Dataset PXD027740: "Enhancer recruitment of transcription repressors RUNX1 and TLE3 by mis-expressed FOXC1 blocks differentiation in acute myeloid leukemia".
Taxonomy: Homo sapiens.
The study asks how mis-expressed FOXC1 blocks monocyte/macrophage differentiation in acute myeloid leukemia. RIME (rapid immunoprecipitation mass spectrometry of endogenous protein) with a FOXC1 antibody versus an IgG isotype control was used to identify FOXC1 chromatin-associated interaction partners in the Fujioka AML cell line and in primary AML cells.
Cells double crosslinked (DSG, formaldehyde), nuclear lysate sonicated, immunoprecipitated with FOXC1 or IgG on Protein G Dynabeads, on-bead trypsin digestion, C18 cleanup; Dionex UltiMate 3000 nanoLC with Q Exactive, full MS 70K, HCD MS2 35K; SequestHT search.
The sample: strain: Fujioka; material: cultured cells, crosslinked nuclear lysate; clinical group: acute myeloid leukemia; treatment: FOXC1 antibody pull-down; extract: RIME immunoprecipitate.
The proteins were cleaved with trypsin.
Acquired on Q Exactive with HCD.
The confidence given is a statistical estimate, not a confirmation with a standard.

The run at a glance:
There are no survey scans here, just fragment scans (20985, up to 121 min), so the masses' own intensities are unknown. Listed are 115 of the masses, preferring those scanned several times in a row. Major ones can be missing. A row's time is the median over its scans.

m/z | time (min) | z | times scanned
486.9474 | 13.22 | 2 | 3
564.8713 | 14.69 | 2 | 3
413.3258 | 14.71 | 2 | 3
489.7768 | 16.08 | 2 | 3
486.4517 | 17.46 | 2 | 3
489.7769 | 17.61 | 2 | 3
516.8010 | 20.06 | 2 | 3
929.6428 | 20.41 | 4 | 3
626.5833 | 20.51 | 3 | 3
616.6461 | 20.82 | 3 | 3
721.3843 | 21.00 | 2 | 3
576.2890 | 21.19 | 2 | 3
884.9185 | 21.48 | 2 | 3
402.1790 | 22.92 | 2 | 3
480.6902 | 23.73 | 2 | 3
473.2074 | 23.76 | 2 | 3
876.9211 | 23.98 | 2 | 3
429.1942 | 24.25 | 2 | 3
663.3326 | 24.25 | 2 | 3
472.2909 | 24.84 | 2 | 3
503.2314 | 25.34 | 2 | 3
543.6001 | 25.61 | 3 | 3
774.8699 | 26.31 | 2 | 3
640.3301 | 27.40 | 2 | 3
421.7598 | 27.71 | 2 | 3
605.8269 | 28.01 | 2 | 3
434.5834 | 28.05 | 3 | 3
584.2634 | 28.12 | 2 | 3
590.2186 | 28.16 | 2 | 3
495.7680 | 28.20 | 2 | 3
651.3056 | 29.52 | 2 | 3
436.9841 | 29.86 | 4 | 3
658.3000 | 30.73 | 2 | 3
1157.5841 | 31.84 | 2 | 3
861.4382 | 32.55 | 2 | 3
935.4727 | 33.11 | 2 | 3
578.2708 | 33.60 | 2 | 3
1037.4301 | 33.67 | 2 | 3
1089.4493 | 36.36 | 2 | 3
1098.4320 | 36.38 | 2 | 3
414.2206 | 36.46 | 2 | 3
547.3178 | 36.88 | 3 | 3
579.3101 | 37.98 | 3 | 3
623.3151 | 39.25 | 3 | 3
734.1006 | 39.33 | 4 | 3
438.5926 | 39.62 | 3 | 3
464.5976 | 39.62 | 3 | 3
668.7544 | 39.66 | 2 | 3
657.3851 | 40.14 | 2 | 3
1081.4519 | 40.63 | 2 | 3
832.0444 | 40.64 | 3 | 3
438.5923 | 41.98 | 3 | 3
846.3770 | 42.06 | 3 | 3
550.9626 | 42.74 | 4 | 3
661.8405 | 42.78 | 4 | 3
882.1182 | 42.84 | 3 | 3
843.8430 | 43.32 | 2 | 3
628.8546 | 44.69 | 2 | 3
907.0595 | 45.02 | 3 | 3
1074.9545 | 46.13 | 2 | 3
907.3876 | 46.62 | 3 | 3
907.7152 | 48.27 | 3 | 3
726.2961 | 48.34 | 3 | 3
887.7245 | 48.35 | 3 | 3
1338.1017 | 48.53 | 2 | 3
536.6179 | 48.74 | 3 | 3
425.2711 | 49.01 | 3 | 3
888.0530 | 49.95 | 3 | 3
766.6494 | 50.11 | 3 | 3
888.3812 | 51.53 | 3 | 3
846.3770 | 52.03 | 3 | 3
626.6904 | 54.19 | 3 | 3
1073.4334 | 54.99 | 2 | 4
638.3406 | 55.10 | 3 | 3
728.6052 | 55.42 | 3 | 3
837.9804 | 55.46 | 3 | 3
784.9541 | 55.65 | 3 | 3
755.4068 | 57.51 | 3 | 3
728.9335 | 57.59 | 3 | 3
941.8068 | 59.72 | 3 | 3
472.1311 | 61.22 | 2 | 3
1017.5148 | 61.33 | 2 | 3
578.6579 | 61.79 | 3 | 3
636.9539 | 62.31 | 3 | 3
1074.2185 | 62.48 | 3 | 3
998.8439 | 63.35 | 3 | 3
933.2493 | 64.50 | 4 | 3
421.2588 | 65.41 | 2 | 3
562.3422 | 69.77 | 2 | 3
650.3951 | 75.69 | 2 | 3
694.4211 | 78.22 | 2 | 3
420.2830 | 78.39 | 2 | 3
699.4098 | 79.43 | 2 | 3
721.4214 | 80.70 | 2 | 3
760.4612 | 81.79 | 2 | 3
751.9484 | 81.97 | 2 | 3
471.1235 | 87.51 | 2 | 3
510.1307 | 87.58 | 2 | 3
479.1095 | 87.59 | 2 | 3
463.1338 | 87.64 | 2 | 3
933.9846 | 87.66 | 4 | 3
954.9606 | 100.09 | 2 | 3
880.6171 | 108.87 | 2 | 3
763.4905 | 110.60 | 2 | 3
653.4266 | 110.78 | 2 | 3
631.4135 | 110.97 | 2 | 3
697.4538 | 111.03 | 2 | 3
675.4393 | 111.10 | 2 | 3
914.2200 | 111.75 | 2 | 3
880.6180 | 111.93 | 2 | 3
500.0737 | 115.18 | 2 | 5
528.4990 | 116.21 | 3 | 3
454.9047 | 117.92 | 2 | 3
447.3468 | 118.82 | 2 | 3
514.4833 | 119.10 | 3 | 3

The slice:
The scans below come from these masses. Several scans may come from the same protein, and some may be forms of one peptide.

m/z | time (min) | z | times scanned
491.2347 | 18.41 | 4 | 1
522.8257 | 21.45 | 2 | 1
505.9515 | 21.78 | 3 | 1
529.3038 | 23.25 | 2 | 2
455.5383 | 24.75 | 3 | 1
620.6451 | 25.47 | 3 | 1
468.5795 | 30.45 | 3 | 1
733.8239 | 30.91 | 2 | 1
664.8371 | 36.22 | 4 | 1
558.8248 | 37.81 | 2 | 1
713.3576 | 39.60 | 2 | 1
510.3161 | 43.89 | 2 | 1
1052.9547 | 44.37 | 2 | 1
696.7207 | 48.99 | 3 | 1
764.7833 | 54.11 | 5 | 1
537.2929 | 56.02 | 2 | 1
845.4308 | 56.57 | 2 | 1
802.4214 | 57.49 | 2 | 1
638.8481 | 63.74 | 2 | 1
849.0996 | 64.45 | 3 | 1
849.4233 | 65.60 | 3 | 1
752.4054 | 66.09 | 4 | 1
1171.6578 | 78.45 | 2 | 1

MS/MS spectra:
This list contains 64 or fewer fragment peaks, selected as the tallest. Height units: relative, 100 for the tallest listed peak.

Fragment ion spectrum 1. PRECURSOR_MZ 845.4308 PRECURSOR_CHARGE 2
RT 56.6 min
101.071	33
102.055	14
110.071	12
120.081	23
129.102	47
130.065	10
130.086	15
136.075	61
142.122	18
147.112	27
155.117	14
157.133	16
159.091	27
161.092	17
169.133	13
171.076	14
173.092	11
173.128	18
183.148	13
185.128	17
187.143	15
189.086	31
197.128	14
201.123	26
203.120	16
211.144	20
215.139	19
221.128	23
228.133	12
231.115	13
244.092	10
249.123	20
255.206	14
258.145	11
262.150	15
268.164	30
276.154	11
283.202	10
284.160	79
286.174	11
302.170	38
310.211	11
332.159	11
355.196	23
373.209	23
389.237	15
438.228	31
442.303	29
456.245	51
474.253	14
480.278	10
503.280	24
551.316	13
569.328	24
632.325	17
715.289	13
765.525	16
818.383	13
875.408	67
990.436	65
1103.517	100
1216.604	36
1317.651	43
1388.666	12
Explained peaks: 102.055 is imm. E | 129.102 is y1-H2O | 130.086 is y1-NH3 | 147.112 is y1 | 157.133 is internal LA-CO | 161.092 is a2 | 171.076 is b2-H2O | 173.092 is internal AT | 173.128 is internal SL-CO | 185.128 is internal LA | 187.143 is internal TI-CO | 189.086 is b2 | 197.128 is internal TI-H2O | 201.123 is internal SL | 215.139 is internal TI | 228.133 is internal NL | 244.092 is internal EN | 258.145 is y2-H2O | 268.164 is internal LAT-H2O | 276.154 is y2 | 284.160 is b3-H2O | 286.174 is internal LAT | 302.170 is b3 | 355.196 is b4-H2O | 373.209 is b4 | 389.237 is y3 | 456.245 is b5-H2O | 474.253 is b5 | 503.280 is y4 | 569.328 is b6-H2O | 632.325 is y5 | 818.383 is y7 | 875.408 is y8 | 990.436 is y9 | 1103.517 is y10 | 1216.604 is y11 | 1317.651 is y12
Candidate: TSLATILDGGEENLEK
Certainty: almost certain, 99%
Source protein: Negative elongation factor C/D (NELFCD, Q8IXH7)

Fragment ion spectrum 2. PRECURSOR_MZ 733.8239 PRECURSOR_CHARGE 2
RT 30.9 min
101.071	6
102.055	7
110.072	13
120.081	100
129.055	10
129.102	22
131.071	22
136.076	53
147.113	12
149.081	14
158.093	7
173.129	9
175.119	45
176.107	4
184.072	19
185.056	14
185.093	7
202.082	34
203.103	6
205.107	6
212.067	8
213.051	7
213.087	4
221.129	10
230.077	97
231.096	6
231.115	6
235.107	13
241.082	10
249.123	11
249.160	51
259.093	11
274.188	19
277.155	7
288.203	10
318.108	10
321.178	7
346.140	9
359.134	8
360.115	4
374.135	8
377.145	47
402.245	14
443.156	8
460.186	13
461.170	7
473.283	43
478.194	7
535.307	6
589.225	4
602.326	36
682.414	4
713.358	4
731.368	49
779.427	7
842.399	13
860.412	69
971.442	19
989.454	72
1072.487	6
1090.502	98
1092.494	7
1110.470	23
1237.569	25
Explained peaks: 101.071 is imm. Q | 102.055 is imm. E | 120.081 is imm. F | 158.093 is y1-NH3 | 175.119 is y1 | 202.082 is a2 | 203.103 is internal TE-CO | 212.067 is b2-H2O | 213.051 is b2-NH3 | 213.087 is internal TE-H2O | 221.129 is internal FT-CO | 230.077 is b2 | 231.096 is internal TE | 231.115 is internal FT-H2O | 241.082 is internal EE-H2O | 249.123 is internal FT | 259.093 is internal EE | 274.188 is y2 | 359.134 is b3-H2O | 360.115 is b3-NH3 | 377.145 is b3 | 402.245 is y3 | 460.186 is b4-H2O | 461.170 is b4-NH3 | 473.283 is y4 | 478.194 is b4 | 589.225 is b5-H2O | 602.326 is y5 | 713.358 is y6-H2O | 731.368 is y6 | 842.399 is y7-H2O | 860.412 is y7 | 971.442 is y8-H2O | 989.454 is y8 | 1072.487 is y9-H2O | 1090.502 is y9 | 1237.569 is y10
Candidate: NDFTEEEEAQVR
Certainty: almost certain, 99%
Source protein: S-phase kinase-associated protein 1 (SKP1, P63208)

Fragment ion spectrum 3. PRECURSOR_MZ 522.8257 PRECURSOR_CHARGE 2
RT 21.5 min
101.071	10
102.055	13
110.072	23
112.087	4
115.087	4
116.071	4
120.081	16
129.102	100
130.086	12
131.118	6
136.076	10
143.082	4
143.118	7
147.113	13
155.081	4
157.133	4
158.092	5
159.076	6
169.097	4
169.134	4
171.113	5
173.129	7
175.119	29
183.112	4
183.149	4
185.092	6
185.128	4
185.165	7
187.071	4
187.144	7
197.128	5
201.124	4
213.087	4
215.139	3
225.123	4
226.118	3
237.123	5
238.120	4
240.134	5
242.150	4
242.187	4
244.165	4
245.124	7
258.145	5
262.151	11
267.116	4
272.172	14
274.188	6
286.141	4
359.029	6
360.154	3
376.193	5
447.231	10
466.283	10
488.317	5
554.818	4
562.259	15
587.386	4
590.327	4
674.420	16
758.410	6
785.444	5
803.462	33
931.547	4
Explained peaks: 102.055 is imm. E | 112.087 is imm. R-NH3 | 158.092 is y1-NH3 | 175.119 is y1 | 242.187 is b2 | 245.124 is y2-NH3 | 262.151 is y2 | 466.283 is y8 2+ | 488.317 is y4 | 587.386 is y5 | 674.420 is y6 | 785.444 is y7-H2O | 803.462 is y7 | 931.547 is y8
Candidate: IKESVIISR
Certainty: almost certain, 99%
Source protein: E3 ubiquitin-protein ligase TRIM22 (TRIM22, Q8IYM9)

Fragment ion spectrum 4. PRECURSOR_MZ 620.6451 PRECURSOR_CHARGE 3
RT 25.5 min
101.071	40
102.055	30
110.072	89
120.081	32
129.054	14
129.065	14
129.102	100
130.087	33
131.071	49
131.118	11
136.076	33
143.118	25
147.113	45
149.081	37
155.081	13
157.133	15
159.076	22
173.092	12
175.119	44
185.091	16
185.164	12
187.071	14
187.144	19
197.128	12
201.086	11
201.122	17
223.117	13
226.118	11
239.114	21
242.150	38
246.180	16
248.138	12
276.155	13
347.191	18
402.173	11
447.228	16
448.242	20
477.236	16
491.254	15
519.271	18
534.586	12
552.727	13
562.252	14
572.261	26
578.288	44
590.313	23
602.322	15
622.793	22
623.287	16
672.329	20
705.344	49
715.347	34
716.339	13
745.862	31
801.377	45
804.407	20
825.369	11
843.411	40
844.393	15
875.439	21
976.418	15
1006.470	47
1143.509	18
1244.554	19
Explained peaks: 101.071 is a2 | 110.072 is imm. H | 120.081 is imm. F | 129.065 is b2 | 136.076 is imm. Y | 175.119 is y1 | 201.122 is internal VT | 239.114 is internal TH | 242.150 is b3 | 491.254 is y4 | 572.261 is y9 2+ | 578.288 is y5 | 622.793 is y10 2+ | 672.329 is y11 2+ | 715.347 is y6 | 745.862 is y12 2+ | 801.377 is y13-NH3 2+ | 843.411 is y7 | 1006.470 is y8 | 1143.509 is y9 | 1244.554 is y10
Candidate: GAIQFVTHYQHSSTQR
Certainty: almost certain, 99%
Source protein: Protein transport protein Sec23B (SEC23B, Q15437)

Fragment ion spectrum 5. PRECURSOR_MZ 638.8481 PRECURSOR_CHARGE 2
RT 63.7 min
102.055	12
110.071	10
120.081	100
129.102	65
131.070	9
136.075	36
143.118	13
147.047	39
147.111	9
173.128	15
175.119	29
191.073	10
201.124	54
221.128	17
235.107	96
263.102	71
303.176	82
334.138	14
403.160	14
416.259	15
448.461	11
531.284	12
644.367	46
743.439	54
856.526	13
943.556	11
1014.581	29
Explained peaks: 120.081 is imm. F | 173.128 is internal SI-CO | 175.119 is y1 | 201.124 is internal SI | 235.107 is a2 | 263.102 is b2 | 303.176 is y2 | 334.138 is b3 | 403.160 is b4-H2O | 531.284 is y4 | 644.367 is y5 | 743.439 is y6 | 856.526 is y7 | 943.556 is y8 | 1014.581 is y9
Candidate: DFASIVLLDQR
Certainty: almost certain, 99%
Source protein: Putative ATP-dependent DNA helicase DDX12 (DDX12P, Q92771) (or a close relative)

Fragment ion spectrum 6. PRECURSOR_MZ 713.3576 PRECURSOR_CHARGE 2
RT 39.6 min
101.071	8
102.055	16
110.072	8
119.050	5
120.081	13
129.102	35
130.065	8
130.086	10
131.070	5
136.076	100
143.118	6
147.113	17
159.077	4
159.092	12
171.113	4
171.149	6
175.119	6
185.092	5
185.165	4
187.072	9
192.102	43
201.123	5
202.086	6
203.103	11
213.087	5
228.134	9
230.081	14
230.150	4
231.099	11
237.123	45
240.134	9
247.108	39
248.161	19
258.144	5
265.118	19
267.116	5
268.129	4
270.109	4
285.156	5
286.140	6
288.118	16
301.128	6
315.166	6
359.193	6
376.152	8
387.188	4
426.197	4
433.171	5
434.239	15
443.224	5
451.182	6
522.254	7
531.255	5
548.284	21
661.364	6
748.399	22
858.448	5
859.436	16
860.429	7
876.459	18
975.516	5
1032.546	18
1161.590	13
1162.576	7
Explained peaks: 101.071 is imm. Q | 102.055 is imm. E | 129.102 is y1-H2O | 130.086 is y1-NH3 | 136.076 is imm. Y | 147.113 is y1 | 159.077 is internal EG-CO | 159.092 is imm. W | 187.072 is internal EG | 201.123 is internal SL | 203.103 is internal TE-CO | 213.087 is internal TE-H2O | 228.134 is internal VQ | 230.150 is y2-H2O | 231.099 is internal TE | 237.123 is a2 | 247.108 is b2-H2O | 248.161 is y2 | 265.118 is b2 | 268.129 is internal EGV-H2O | 270.109 is internal TEG-H2O | 285.156 is internal GVQ | 286.140 is internal EGV | 288.118 is internal TEG | 301.128 is internal NW | 315.166 is internal VQS | 376.152 is b3-H2O | 387.188 is internal TEGV | 433.171 is b4-H2O | 434.239 is y3 | 443.224 is internal QSLN | 451.182 is b4 | 531.255 is y4-NH3 | 548.284 is y4 | 661.364 is y5 | 748.399 is y6 | 858.448 is y7-H2O | 859.436 is y7-NH3 | 876.459 is y7 | 975.516 is y8 | 1032.546 is y9 | 1161.590 is y10
Candidate: YTEGVQSLNWTK
Certainty: almost certain, 99%
Source protein: FACT complex subunit SPT16 (SUPT16H, Q9Y5B9)

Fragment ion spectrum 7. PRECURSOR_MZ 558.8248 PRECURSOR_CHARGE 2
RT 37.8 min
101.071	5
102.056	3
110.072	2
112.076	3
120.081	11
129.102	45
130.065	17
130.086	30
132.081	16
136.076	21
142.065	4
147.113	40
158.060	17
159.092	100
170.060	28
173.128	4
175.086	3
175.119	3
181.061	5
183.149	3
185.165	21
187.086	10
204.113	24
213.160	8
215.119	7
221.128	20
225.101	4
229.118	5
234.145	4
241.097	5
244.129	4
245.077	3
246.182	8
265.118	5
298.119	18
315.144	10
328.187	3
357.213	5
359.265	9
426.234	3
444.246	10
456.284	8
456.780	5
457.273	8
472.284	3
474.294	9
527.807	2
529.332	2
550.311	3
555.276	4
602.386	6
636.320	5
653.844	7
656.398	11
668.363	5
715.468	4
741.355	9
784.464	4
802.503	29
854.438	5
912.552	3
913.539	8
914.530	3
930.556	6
Explained peaks: 101.071 is imm. Q | 129.102 is y1-H2O | 130.086 is y1-NH3 | 147.113 is y1 | 159.092 is imm. W | 185.165 is internal LV-CO | 213.160 is internal LV | 229.118 is internal DL | 244.129 is internal KD | 246.182 is y2 | 298.119 is b2-NH3 | 315.144 is b2 | 328.187 is internal DLV | 357.213 is internal LKD | 359.265 is y3 | 444.246 is internal SLKD | 456.284 is y4-H2O | 456.780 is y8-H2O 2+ | 474.294 is y4 | 550.311 is prec-NH3 2+ | 602.386 is y5 | 715.468 is y6 | 741.355 is b6-NH3 | 802.503 is y7 | 854.438 is b7-NH3 | 912.552 is y8-H2O | 913.539 is y8-NH3 | 930.556 is y8
Candidate: WQSLKDLVK
Certainty: almost certain, 99%
Source protein: Heterogeneous nuclear ribonucleoprotein M (HNRNPM, P52272)

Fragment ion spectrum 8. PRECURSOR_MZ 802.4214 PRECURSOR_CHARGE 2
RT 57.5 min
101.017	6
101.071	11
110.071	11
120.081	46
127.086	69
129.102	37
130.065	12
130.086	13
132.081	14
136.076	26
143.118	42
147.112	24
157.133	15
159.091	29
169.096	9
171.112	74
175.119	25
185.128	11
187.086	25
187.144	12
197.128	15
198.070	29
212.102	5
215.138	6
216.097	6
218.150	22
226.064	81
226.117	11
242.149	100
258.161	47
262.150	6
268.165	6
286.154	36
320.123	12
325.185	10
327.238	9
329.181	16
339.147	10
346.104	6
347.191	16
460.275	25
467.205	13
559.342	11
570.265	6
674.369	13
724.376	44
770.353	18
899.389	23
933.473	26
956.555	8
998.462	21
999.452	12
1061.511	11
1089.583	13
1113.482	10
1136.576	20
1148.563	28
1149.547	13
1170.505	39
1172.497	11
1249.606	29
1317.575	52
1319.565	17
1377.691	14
Explained peaks: 101.071 is imm. Q | 129.102 is y1-H2O | 130.086 is y1-NH3 | 143.118 is a2 | 147.112 is y1 | 171.112 is b2 | 218.150 is y2 | 242.149 is b3 | 329.181 is y3-H2O | 347.191 is y3 | 460.275 is y4 | 559.342 is y5 | 674.369 is y6 | 933.473 is y8 | 1148.563 is y10 | 1249.606 is y11
Candidate: GLALTSQMQDVLEAK
Certainty: almost certain, 99%
Source protein: Ras-related protein Rab-44 (RAB44, Q7Z6P3)
Another precursor seems to contribute: VWFGDVEAETMYR/2 at m/z 801.86, with 175.119 is y1 | 286.154 is b2 | 570.265 is y4 | 770.353 is y6 | 899.389 is y7 | 998.462 is y8 | 1113.482 is y9 | 1170.505 is y10 | 1317.575 is y11

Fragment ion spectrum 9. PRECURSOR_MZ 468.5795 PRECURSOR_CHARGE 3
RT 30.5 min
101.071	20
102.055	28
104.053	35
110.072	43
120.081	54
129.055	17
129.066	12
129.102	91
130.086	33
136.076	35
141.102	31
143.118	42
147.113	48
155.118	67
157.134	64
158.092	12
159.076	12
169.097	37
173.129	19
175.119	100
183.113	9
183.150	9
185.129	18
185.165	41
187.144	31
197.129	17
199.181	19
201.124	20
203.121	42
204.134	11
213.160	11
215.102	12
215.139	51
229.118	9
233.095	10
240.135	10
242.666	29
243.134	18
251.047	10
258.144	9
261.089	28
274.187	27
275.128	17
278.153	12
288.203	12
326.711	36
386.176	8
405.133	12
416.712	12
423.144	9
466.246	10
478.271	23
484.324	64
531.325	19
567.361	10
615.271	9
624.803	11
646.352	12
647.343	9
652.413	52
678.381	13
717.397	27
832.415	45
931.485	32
Explained peaks: 102.055 is imm. E | 104.053 is imm. M | 158.092 is y1-NH3 | 175.119 is y1 | 203.121 is a2 | 274.187 is y2 | 416.712 is y7 2+ | 466.246 is y8 2+ | 531.325 is y4 | 646.352 is y5 | 832.415 is y7 | 931.485 is y8
Candidate: VMEIVDADEKVR
Certainty: almost certain, 99%
Source protein: FACT complex subunit SPT16 (SUPT16H, Q9Y5B9)

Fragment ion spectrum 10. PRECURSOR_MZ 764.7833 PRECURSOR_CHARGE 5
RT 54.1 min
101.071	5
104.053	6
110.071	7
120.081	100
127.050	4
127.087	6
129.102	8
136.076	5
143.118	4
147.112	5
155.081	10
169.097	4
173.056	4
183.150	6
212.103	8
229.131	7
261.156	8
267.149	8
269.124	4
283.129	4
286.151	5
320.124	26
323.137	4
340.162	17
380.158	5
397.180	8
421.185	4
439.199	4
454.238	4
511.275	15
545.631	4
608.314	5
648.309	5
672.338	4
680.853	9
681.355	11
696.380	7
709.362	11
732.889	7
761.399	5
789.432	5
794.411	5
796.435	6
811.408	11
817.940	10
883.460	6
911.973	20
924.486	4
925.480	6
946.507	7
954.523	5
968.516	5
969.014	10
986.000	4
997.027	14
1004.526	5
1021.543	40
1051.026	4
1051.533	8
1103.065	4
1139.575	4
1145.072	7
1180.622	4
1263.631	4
Explained peaks: 101.071 is imm. Q | 104.053 is imm. M | 110.071 is imm. H | 120.081 is imm. F | 127.087 is internal GP-CO | 129.102 is y1-H2O | 147.112 is y1 | 155.081 is internal GP | 173.056 is b2 | 212.103 is internal GPG | 261.156 is y2 | 269.124 is internal GPGG | 286.151 is internal ER | 320.124 is b3 | 340.162 is internal PGGQ | 454.238 is y13 3+ | 511.275 is y9 2+ | 608.314 is y5-NH3 | 648.309 is internal PIDANH | 672.338 is y13-NH3 2+ | 680.853 is y13 2+ | 681.355 is y13 2+ M+1 | 696.380 is y6 | 709.362 is y14 2+ | 794.411 is y16 2+ | 811.408 is y7 | 883.460 is y27 3+ | 924.486 is y8 | 1004.526 is y9-NH3 | 1021.543 is y9 | 1051.026 is b20 2+ | 1051.533 is b20 2+ M+1 | 1145.072 is b22 2+ | 1263.631 is y12
Candidate: GDFFPPERPQQLPHGLGGIGMGLGPGGQPIDANHLNK at M+1
Certainty: less likely, 35%
Could also be: GDFFPPERPQQ(+0.98)LPHGLGGIGMGLGPGGQPIDANHLNK (less likely, 25%); GDFFPPERPQ(+0.98)QLPHGLGGIGMGLGPGGQPIDANHLNK (less likely, 20%)
Source protein: Heterogeneous nuclear ribonucleoprotein M (HNRNPM, P52272), if the peptide is right

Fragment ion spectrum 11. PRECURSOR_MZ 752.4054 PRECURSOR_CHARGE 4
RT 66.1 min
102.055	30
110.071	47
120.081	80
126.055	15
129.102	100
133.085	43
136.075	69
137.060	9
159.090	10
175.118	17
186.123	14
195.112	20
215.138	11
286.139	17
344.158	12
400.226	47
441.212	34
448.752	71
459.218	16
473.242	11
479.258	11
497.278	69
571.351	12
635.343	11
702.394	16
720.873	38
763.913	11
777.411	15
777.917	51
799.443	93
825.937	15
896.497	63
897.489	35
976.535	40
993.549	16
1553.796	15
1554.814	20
Explained peaks: 102.055 is imm. E | 110.071 is imm. H | 136.075 is imm. Y | 175.118 is y1 | 186.123 is y3 2+ | 195.112 is internal PP | 286.139 is internal LGD | 400.226 is y7 2+ | 448.752 is y8 2+ | 459.218 is internal PPYT | 479.258 is internal DHLL | 497.278 is y9 2+ | 571.351 is y5 | 635.343 is b6 | 702.394 is y6 | 720.873 is b13 2+ | 777.411 is b14 2+ | 777.917 is b14 2+ M+1 | 799.443 is y7 | 825.937 is b15 2+ | 896.497 is y8 | 976.535 is b9 | 993.549 is y9
Candidate: VLGDHLLLDPTHELPPYTPPPMLSPVR at M+2
Certainty: highly likely, 90%
Source protein: Transcriptional-regulating factor 1 (TRERF1, Q96PN7)

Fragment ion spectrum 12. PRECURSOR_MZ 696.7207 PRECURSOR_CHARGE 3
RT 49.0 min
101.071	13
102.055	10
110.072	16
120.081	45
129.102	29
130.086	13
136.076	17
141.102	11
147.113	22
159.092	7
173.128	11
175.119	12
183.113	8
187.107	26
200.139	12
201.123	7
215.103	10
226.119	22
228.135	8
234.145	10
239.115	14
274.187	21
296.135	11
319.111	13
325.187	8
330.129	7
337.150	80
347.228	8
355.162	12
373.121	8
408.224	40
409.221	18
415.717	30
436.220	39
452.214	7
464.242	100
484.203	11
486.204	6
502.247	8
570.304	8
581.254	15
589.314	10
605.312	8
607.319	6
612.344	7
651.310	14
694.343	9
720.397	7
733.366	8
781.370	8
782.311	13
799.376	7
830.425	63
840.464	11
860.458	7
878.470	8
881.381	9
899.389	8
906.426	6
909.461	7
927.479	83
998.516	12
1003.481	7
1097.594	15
Explained peaks: 110.072 is imm. H | 129.102 is y1-H2O | 130.086 is y1-NH3 | 147.113 is y1 | 239.115 is b2 | 296.135 is b3 | 347.228 is y3 | 409.221 is b4 | 589.314 is b6-H2O | 607.319 is b6 | 612.344 is y6 | 720.397 is b7 | 840.464 is y8 | 860.458 is b9-H2O | 878.470 is b9 | 1097.594 is y11
Candidate: THGLPTLASLGTVDLGAHVTK
Certainty: almost certain, 99%
Source protein: Transcription factor EC (TFEC, O14948)

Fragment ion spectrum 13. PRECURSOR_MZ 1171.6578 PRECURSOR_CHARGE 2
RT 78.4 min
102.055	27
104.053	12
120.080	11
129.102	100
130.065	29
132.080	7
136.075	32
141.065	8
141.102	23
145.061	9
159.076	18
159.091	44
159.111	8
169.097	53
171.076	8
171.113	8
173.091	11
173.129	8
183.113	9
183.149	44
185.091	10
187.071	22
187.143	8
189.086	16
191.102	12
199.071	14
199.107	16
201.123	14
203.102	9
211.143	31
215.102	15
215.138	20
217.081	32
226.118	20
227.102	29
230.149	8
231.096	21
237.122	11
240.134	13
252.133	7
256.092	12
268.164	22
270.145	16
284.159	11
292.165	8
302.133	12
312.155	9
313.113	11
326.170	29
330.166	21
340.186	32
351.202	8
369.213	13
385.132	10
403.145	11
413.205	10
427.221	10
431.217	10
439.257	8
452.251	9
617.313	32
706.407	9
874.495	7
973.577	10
Explained peaks: no ion series assigned
Candidate: no confident match

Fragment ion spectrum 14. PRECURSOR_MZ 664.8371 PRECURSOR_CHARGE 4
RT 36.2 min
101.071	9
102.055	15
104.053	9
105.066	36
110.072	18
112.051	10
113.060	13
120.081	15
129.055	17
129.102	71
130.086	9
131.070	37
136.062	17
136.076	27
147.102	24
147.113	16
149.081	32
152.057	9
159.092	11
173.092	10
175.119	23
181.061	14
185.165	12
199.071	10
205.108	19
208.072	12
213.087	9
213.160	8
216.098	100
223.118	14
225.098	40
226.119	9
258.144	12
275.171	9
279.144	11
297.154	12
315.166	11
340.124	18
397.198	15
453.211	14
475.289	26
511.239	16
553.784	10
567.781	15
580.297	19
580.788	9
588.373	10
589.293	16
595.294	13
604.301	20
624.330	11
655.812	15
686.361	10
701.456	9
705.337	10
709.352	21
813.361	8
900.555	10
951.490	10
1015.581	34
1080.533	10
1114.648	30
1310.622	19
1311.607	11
Explained peaks: 102.055 is imm. E | 110.072 is imm. H | 136.076 is imm. Y | 175.119 is y1 | 225.098 is b2 | 340.124 is b3 | 397.198 is b7 2+ | 453.211 is b4 | 511.239 is b10 2+ | 567.781 is b11 2+ | 655.812 is y10 2+ | 709.352 is y5 | 951.490 is y7 | 1080.533 is y8 | 1310.622 is y10
Candidate: SHDLKPN(+0.98)GGNILVTEENKEEYIR
Certainty: highly likely, 90%
Source protein: E3 ubiquitin-protein ligase Itchy homolog (ITCH, Q96J02)

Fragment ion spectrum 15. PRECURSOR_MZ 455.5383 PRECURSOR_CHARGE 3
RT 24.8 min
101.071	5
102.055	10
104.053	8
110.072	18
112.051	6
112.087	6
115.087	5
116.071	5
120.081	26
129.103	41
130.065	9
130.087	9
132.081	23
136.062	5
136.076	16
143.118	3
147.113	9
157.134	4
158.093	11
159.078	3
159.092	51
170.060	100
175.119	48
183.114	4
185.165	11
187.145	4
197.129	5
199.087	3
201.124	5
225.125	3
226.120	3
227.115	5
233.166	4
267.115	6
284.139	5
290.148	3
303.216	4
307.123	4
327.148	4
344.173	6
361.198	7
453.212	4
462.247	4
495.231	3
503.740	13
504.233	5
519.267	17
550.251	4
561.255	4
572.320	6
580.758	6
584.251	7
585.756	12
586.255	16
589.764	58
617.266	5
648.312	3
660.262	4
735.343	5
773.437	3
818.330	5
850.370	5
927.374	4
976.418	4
Explained peaks: 102.055 is imm. E | 112.087 is imm. R-NH3 | 158.093 is y1-NH3 | 159.092 is imm. W | 175.119 is y1 | 307.123 is b5-NH3 2+ | 344.173 is y2-NH3 | 361.198 is y2 | 462.247 is y3 | 495.231 is y8-NH3 2+ | 503.740 is y8 2+ | 519.267 is y4 | 561.255 is y9 2+ | 580.758 is y10-H2O 2+ | 589.764 is y10 2+ | 648.312 is y5 | 735.343 is y6 | 850.370 is y7
Candidate: WGDRDSEGTWR
Certainty: almost certain, 99%
Source protein: Eukaryotic translation initiation factor 3 subunit A (EIF3A, Q14152)

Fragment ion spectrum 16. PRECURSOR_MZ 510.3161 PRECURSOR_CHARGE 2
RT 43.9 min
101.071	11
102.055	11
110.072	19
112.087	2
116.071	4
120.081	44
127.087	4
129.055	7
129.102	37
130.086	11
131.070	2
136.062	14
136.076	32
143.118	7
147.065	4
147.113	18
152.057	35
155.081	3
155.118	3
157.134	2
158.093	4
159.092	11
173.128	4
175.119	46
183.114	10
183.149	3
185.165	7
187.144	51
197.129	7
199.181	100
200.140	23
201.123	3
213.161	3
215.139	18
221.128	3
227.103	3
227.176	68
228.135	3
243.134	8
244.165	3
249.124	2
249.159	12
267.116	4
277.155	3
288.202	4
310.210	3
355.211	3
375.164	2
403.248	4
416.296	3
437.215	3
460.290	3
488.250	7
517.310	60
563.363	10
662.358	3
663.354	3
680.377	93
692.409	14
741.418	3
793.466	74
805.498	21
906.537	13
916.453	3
Explained peaks: 102.055 is imm. E | 112.087 is imm. R-NH3 | 120.081 is imm. F | 158.093 is y1-NH3 | 175.119 is y1 | 187.144 is a2 | 197.129 is b2-H2O | 215.139 is b2 | 288.202 is y2 | 310.210 is b3-H2O | 403.248 is y6 2+ | 416.296 is y3 | 563.363 is y4 | 692.409 is y5 | 805.498 is y6 | 906.537 is y7
Candidate: LTLEFKIR
Certainty: almost certain, 99%
Source protein: Kinesin-like protein KIF20B (KIF20B, Q96Q89)

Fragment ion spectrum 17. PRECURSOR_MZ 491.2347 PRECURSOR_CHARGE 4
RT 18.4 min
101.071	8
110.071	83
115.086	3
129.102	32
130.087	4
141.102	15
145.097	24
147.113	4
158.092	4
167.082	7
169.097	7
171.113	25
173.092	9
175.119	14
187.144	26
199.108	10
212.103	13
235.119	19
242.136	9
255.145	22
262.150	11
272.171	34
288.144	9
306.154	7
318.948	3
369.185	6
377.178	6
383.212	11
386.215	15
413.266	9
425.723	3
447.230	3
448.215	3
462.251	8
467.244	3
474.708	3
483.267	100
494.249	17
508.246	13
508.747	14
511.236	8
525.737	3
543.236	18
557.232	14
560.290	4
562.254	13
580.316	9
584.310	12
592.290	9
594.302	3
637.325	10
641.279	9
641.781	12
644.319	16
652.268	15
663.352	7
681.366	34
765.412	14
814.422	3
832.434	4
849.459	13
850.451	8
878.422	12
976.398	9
Explained peaks: 110.071 is imm. H | 141.102 is internal PA-CO | 145.097 is a2 | 158.092 is y1-NH3 | 169.097 is internal PA | 171.113 is internal PT-CO | 173.092 is b2 | 175.119 is y1 | 199.108 is internal PT | 212.103 is internal PN | 235.119 is internal PH | 242.136 is y4 2+ | 255.145 is y2-NH3 | 272.171 is y2 | 306.154 is internal HPA | 369.185 is y3-NH3 | 386.215 is y3 | 448.215 is y15 4+ | 483.267 is y4 | 508.246 is b9-H3PO4 2+ | 508.747 is b9-H3PO4 2+ M+1 | 557.232 is b9 2+ | 584.310 is y5 | 592.290 is b11-H3PO4 2+ | 641.279 is b11 2+ | 641.781 is b11 2+ M+1 | 644.319 is b6-H3PO4 | 663.352 is y6-H2O | 681.366 is y6 | 832.434 is y8-NH3 | 849.459 is y8 | 878.422 is b8-H3PO4 | 976.398 is b8
Candidate: TAM(+15.99)RVS(+79.97)PHHPAPTPNPR
Certainty: highly likely, 90%
Source protein: Runt-related transcription factor 1 (RUNX1, Q01196)

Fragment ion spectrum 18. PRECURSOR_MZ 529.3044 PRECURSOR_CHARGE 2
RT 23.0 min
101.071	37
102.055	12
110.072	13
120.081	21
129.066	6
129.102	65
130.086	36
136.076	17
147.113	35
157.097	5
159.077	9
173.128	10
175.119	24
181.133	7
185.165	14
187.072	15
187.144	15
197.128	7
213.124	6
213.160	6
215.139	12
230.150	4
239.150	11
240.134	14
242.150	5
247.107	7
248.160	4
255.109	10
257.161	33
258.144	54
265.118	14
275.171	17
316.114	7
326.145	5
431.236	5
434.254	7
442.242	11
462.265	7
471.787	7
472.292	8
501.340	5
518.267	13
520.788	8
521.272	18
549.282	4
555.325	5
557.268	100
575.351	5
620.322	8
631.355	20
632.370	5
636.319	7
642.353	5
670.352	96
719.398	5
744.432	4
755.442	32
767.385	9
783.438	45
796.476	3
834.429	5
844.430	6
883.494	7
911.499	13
Explained peaks: 101.071 is imm. Q | 102.055 is a1 | 129.102 is y1-H2O | 130.086 is y1-NH3 | 147.113 is y1 | 242.150 is internal LQ | 257.161 is y2-H2O | 258.144 is y2-NH3 | 275.171 is y2 | 501.340 is y4 | 520.788 is prec-NH3 2+ | 557.268 is b5 | 642.353 is a6 | 670.352 is b6 | 755.442 is a7 | 783.438 is b7 | 883.494 is a8 | 911.499 is b8
Candidate: EAERALLQK
Certainty: highly likely, 95%
Source protein: Pleckstrin homology-like domain family B member 1 (PHLDB1, Q86UU1)

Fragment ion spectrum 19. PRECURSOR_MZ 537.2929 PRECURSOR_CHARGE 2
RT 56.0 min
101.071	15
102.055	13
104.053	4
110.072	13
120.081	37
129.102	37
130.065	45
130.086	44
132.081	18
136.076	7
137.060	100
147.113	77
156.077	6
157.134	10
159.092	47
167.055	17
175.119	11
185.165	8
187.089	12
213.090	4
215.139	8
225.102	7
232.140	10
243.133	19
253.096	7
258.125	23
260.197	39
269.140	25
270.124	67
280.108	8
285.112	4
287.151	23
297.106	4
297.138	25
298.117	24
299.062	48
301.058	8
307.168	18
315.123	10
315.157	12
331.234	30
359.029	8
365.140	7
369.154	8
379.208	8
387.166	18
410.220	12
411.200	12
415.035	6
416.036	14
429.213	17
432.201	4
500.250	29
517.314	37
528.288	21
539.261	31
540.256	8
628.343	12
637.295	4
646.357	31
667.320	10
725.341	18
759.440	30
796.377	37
Explained peaks: 101.071 is a1 | 102.055 is imm. E | 129.102 is y1-H2O | 130.086 is y1-NH3 | 147.113 is y1 | 159.092 is imm. W | 215.139 is internal LE-CO | 243.133 is internal LE | 258.125 is internal WA | 260.197 is y2 | 287.151 is a2 | 297.138 is b2-H2O | 298.117 is b2-NH3 | 331.234 is y3 | 369.154 is internal EWA-H2O | 387.166 is internal EWA | 410.220 is b3-H2O | 411.200 is b3-NH3 | 429.213 is internal WLE | 500.250 is internal LEWA | 517.314 is y4 | 528.288 is prec-H2O 2+ | 539.261 is b4-H2O | 628.343 is y5-H2O | 646.357 is y5 | 725.341 is b5-H2O | 759.440 is y6 | 796.377 is b6-H2O
Candidate: QWLEWAIK
Certainty: almost certain, 99%
Source protein: Friend leukemia integration 1 transcription factor (FLI1, Q01543)

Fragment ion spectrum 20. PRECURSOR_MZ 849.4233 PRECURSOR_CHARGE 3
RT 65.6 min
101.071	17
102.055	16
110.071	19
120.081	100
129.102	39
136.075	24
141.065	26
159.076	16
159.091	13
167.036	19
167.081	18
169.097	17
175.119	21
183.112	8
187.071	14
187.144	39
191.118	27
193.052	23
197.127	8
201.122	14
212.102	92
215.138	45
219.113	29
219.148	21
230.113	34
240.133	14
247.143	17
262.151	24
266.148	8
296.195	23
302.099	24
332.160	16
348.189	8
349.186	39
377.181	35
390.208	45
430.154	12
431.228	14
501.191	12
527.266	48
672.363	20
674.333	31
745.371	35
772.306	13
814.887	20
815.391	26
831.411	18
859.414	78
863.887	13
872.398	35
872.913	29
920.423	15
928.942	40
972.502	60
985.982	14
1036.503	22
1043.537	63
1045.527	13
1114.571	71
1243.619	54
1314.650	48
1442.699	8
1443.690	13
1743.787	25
Explained peaks: 101.071 is imm. Q | 102.055 is imm. E | 110.071 is imm. H | 120.081 is imm. F | 141.065 is b2-H2O | 159.076 is b2 | 175.119 is y1 | 183.112 is internal VT-H2O | 187.071 is internal GE | 187.144 is internal TL-CO | 191.118 is internal AF-CO | 197.127 is internal TL-H2O | 201.122 is internal VT | 212.102 is b3-H2O | 215.138 is internal TL | 219.113 is internal AF | 219.148 is internal FV-CO | 230.113 is b3 | 247.143 is internal FV | 262.151 is y2 | 302.099 is internal N(+0.98)GE | 348.189 is internal FVT | 349.186 is a4 | 377.181 is b4 | 390.208 is y3 | 430.154 is internal N(+0.98)GEQ | 527.266 is y4 | 672.363 is b7-H2O | 674.333 is y5 | 745.371 is y6 | 814.887 is y15 2+ | 815.391 is y15 2+ M+1 | 859.414 is y7 | 863.887 is y16-NH3 2+ | 872.398 is y16 2+ | 920.423 is y17-NH3 2+ | 928.942 is y17 2+ | 972.502 is y8 | 1043.537 is y9 | 1114.571 is y10 | 1243.619 is y11 | 1314.650 is y12 | 1442.699 is y13 | 1443.690 is y13 M+1 | 1743.787 is y16
Candidate: GTAFVTLLN(+0.98)GEQAEAAINAFHQSR
Certainty: almost certain, 98%
Source protein: Isoform 2 of Ribonucleoprotein PTB-binding 1 (RAVER1, Q8IY67-2) (or a close relative)

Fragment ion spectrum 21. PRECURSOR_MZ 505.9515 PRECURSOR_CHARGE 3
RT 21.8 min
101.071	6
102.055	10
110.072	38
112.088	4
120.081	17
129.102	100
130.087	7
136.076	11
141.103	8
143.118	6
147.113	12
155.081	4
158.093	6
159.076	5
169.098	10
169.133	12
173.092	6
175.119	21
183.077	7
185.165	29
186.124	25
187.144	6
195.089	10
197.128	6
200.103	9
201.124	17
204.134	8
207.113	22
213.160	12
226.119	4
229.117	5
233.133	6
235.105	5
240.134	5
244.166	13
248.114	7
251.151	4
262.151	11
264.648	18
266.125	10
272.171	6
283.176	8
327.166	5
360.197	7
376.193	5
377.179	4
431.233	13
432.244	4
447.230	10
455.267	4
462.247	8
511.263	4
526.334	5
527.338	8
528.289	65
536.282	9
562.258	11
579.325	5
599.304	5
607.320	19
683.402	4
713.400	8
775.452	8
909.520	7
Explained peaks: 110.072 is imm. H | 112.088 is imm. R-NH3 | 158.093 is y1-NH3 | 175.119 is y1 | 201.124 is a2 | 226.119 is internal GAP | 229.117 is b2 | 240.134 is b4 2+ | 264.648 is y5 2+ | 266.125 is internal HGA | 283.176 is internal GKP | 360.197 is y3 | 431.233 is y4 | 455.267 is y9 2+ | 511.263 is y5-NH3 | 528.289 is y5 | 536.282 is b5 | 579.325 is a6 | 607.320 is b6 | 713.400 is y7 | 909.520 is y9
Candidate: DLIHGAPVGKPAANR
Certainty: almost certain, 99%
Source protein: Structural maintenance of chromosomes protein 1A (SMC1A, Q14683)

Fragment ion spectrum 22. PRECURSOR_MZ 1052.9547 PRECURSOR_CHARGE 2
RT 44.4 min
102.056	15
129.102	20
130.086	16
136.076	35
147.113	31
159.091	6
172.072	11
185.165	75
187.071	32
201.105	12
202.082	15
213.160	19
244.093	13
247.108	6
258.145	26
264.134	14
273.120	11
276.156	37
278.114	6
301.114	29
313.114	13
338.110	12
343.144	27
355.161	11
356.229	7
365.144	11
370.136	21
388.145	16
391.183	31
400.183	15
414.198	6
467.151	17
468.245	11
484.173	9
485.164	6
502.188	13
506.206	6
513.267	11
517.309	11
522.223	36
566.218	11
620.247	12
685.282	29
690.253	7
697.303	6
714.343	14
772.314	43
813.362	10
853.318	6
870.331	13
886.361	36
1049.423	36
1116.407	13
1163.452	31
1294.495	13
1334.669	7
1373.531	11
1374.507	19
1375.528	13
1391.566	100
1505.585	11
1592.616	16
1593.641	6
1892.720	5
Explained peaks: 102.056 is imm. E | 129.102 is y1-H2O | 130.086 is y1-NH3 | 136.076 is imm. Y | 147.113 is y1 | 172.072 is internal GGG | 185.165 is a2 | 187.071 is internal GE | 202.082 is internal SN | 213.160 is b2 | 244.093 is internal GGE | 258.145 is y2-H2O | 276.156 is y2 | 278.114 is internal NY | 301.114 is internal GGGE | 343.144 is internal NPM | 365.144 is internal YNS | 388.145 is internal GESN | 391.183 is y3 | 506.206 is internal PMNY | 513.267 is b6 | 522.223 is y4 | 620.247 is internal PMNYN | 685.282 is y5 | 697.303 is b8-NH3 | 714.343 is b8 | 772.314 is y6 | 886.361 is y7 | 1049.423 is y8 | 1163.452 is y9 | 1294.495 is y10 | 1373.531 is y11-H2O | 1374.507 is y11-NH3 | 1391.566 is y11 | 1505.585 is y12 | 1592.616 is y13 | 1892.720 is y17
Candidate: LVGGGESNPMNYNSYMDEK
Certainty: almost certain, 99%
Source protein: Friend leukemia integration 1 transcription factor (FLI1, Q01543)

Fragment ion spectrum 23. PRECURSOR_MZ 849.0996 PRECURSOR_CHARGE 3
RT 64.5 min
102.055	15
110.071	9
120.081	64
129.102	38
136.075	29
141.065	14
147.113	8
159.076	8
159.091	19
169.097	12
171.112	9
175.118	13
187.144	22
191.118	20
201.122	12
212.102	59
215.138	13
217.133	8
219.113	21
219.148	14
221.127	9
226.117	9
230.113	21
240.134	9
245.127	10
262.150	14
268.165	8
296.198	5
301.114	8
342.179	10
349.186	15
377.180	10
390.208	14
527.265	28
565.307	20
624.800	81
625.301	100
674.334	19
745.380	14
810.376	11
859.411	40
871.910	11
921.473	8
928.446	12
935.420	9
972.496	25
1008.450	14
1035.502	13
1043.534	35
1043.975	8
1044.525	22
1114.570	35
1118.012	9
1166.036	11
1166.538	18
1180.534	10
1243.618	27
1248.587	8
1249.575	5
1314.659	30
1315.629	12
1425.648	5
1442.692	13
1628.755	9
Compared with scan 20, the neutral mass is about 0.97 Da lighter. The peaks in common include scan 20's y4, y5, y7, y8, y9, y10, y11 and y12. Shifted by that mass, divided by the ion's charge: that scan's y16 2+ to 871.910, y17 2+ to 928.446.
Explained peaks: 102.055 is imm. E | 110.071 is imm. H | 120.081 is imm. F | 141.065 is b2-H2O | 159.076 is b2 | 175.118 is y1 | 187.144 is internal TL-CO | 191.118 is internal AF-CO | 201.122 is internal VT | 212.102 is b3-H2O | 215.138 is internal TL | 219.113 is internal AF | 230.113 is b3 | 262.150 is y2 | 301.114 is internal NGE | 349.186 is a4 | 377.180 is b4 | 390.208 is y3 | 527.265 is y4 | 674.334 is y5 | 859.411 is y7 | 871.910 is y16 2+ | 928.446 is y17 2+ | 972.496 is y8 | 1043.534 is y9 | 1114.570 is y10 | 1243.618 is y11 | 1314.659 is y12
Candidate: GTAFVTLLNGEQAEAAINAFHQSR
Certainty: almost certain, 99%
Source protein: Isoform 2 of Ribonucleoprotein PTB-binding 1 (RAVER1, Q8IY67-2) (or a close relative)

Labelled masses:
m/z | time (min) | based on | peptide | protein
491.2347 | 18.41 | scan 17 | TAM(+15.99)RVS(+79.97)PHHPAPTPNPR | RUNX1
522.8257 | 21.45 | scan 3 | IKESVIISR | TRIM22
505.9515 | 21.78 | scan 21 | DLIHGAPVGKPAANR | SMC1A
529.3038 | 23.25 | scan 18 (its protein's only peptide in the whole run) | EAERALLQK | PHLDB1 (rests on one peptide)
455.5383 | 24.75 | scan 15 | WGDRDSEGTWR | EIF3A
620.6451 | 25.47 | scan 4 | GAIQFVTHYQHSSTQR | SEC23B
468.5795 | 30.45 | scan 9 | VMEIVDADEKVR | SUPT16H
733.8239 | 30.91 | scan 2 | NDFTEEEEAQVR | SKP1
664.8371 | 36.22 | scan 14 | SHDLKPN(+0.98)GGNILVTEENKEEYIR | ITCH
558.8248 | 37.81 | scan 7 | WQSLKDLVK | HNRNPM
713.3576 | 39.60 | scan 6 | YTEGVQSLNWTK | SUPT16H
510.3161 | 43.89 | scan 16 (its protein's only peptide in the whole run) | LTLEFKIR | KIF20B (rests on one peptide)
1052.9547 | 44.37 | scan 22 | LVGGGESNPMNYNSYMDEK | FLI1
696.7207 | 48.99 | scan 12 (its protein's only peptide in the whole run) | THGLPTLASLGTVDLGAHVTK | TFEC (rests on one peptide)
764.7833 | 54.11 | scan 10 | GDFFPPERPQQLPHGLGGIGMGLGPGGQPIDANHLNK at M+1 (only a guess) | HNRNPM, if the peptide is right
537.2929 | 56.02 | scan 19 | QWLEWAIK | FLI1
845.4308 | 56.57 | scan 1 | TSLATILDGGEENLEK | NELFCD
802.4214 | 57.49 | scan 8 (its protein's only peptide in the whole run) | GLALTSQMQDVLEAK | RAB44 (rests on one peptide)
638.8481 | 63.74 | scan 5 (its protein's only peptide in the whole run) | DFASIVLLDQR | DDX12P (or a close relative) (rests on one peptide)
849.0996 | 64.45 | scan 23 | GTAFVTLLNGEQAEAAINAFHQSR | RAVER1 (or a close relative)
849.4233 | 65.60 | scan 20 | GTAFVTLLN(+0.98)GEQAEAAINAFHQSR | RAVER1 (or a close relative)
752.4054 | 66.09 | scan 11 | VLGDHLLLDPTHELPPYTPPPMLSPVR at M+2 | TRERF1
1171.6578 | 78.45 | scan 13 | unlabelled | -

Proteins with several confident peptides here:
- Scans 6 and 9: 2 peptides of FACT complex subunit SPT16 (SUPT16H, Q9Y5B9). These scans cover residues 202-213 and 893-904 of its 1047 residues.
- Scans 19 and 22: 2 peptides of Friend leukemia integration 1 transcription factor (FLI1, Q01543). These scans cover residues 91-109 and 140-147 of its 452 residues.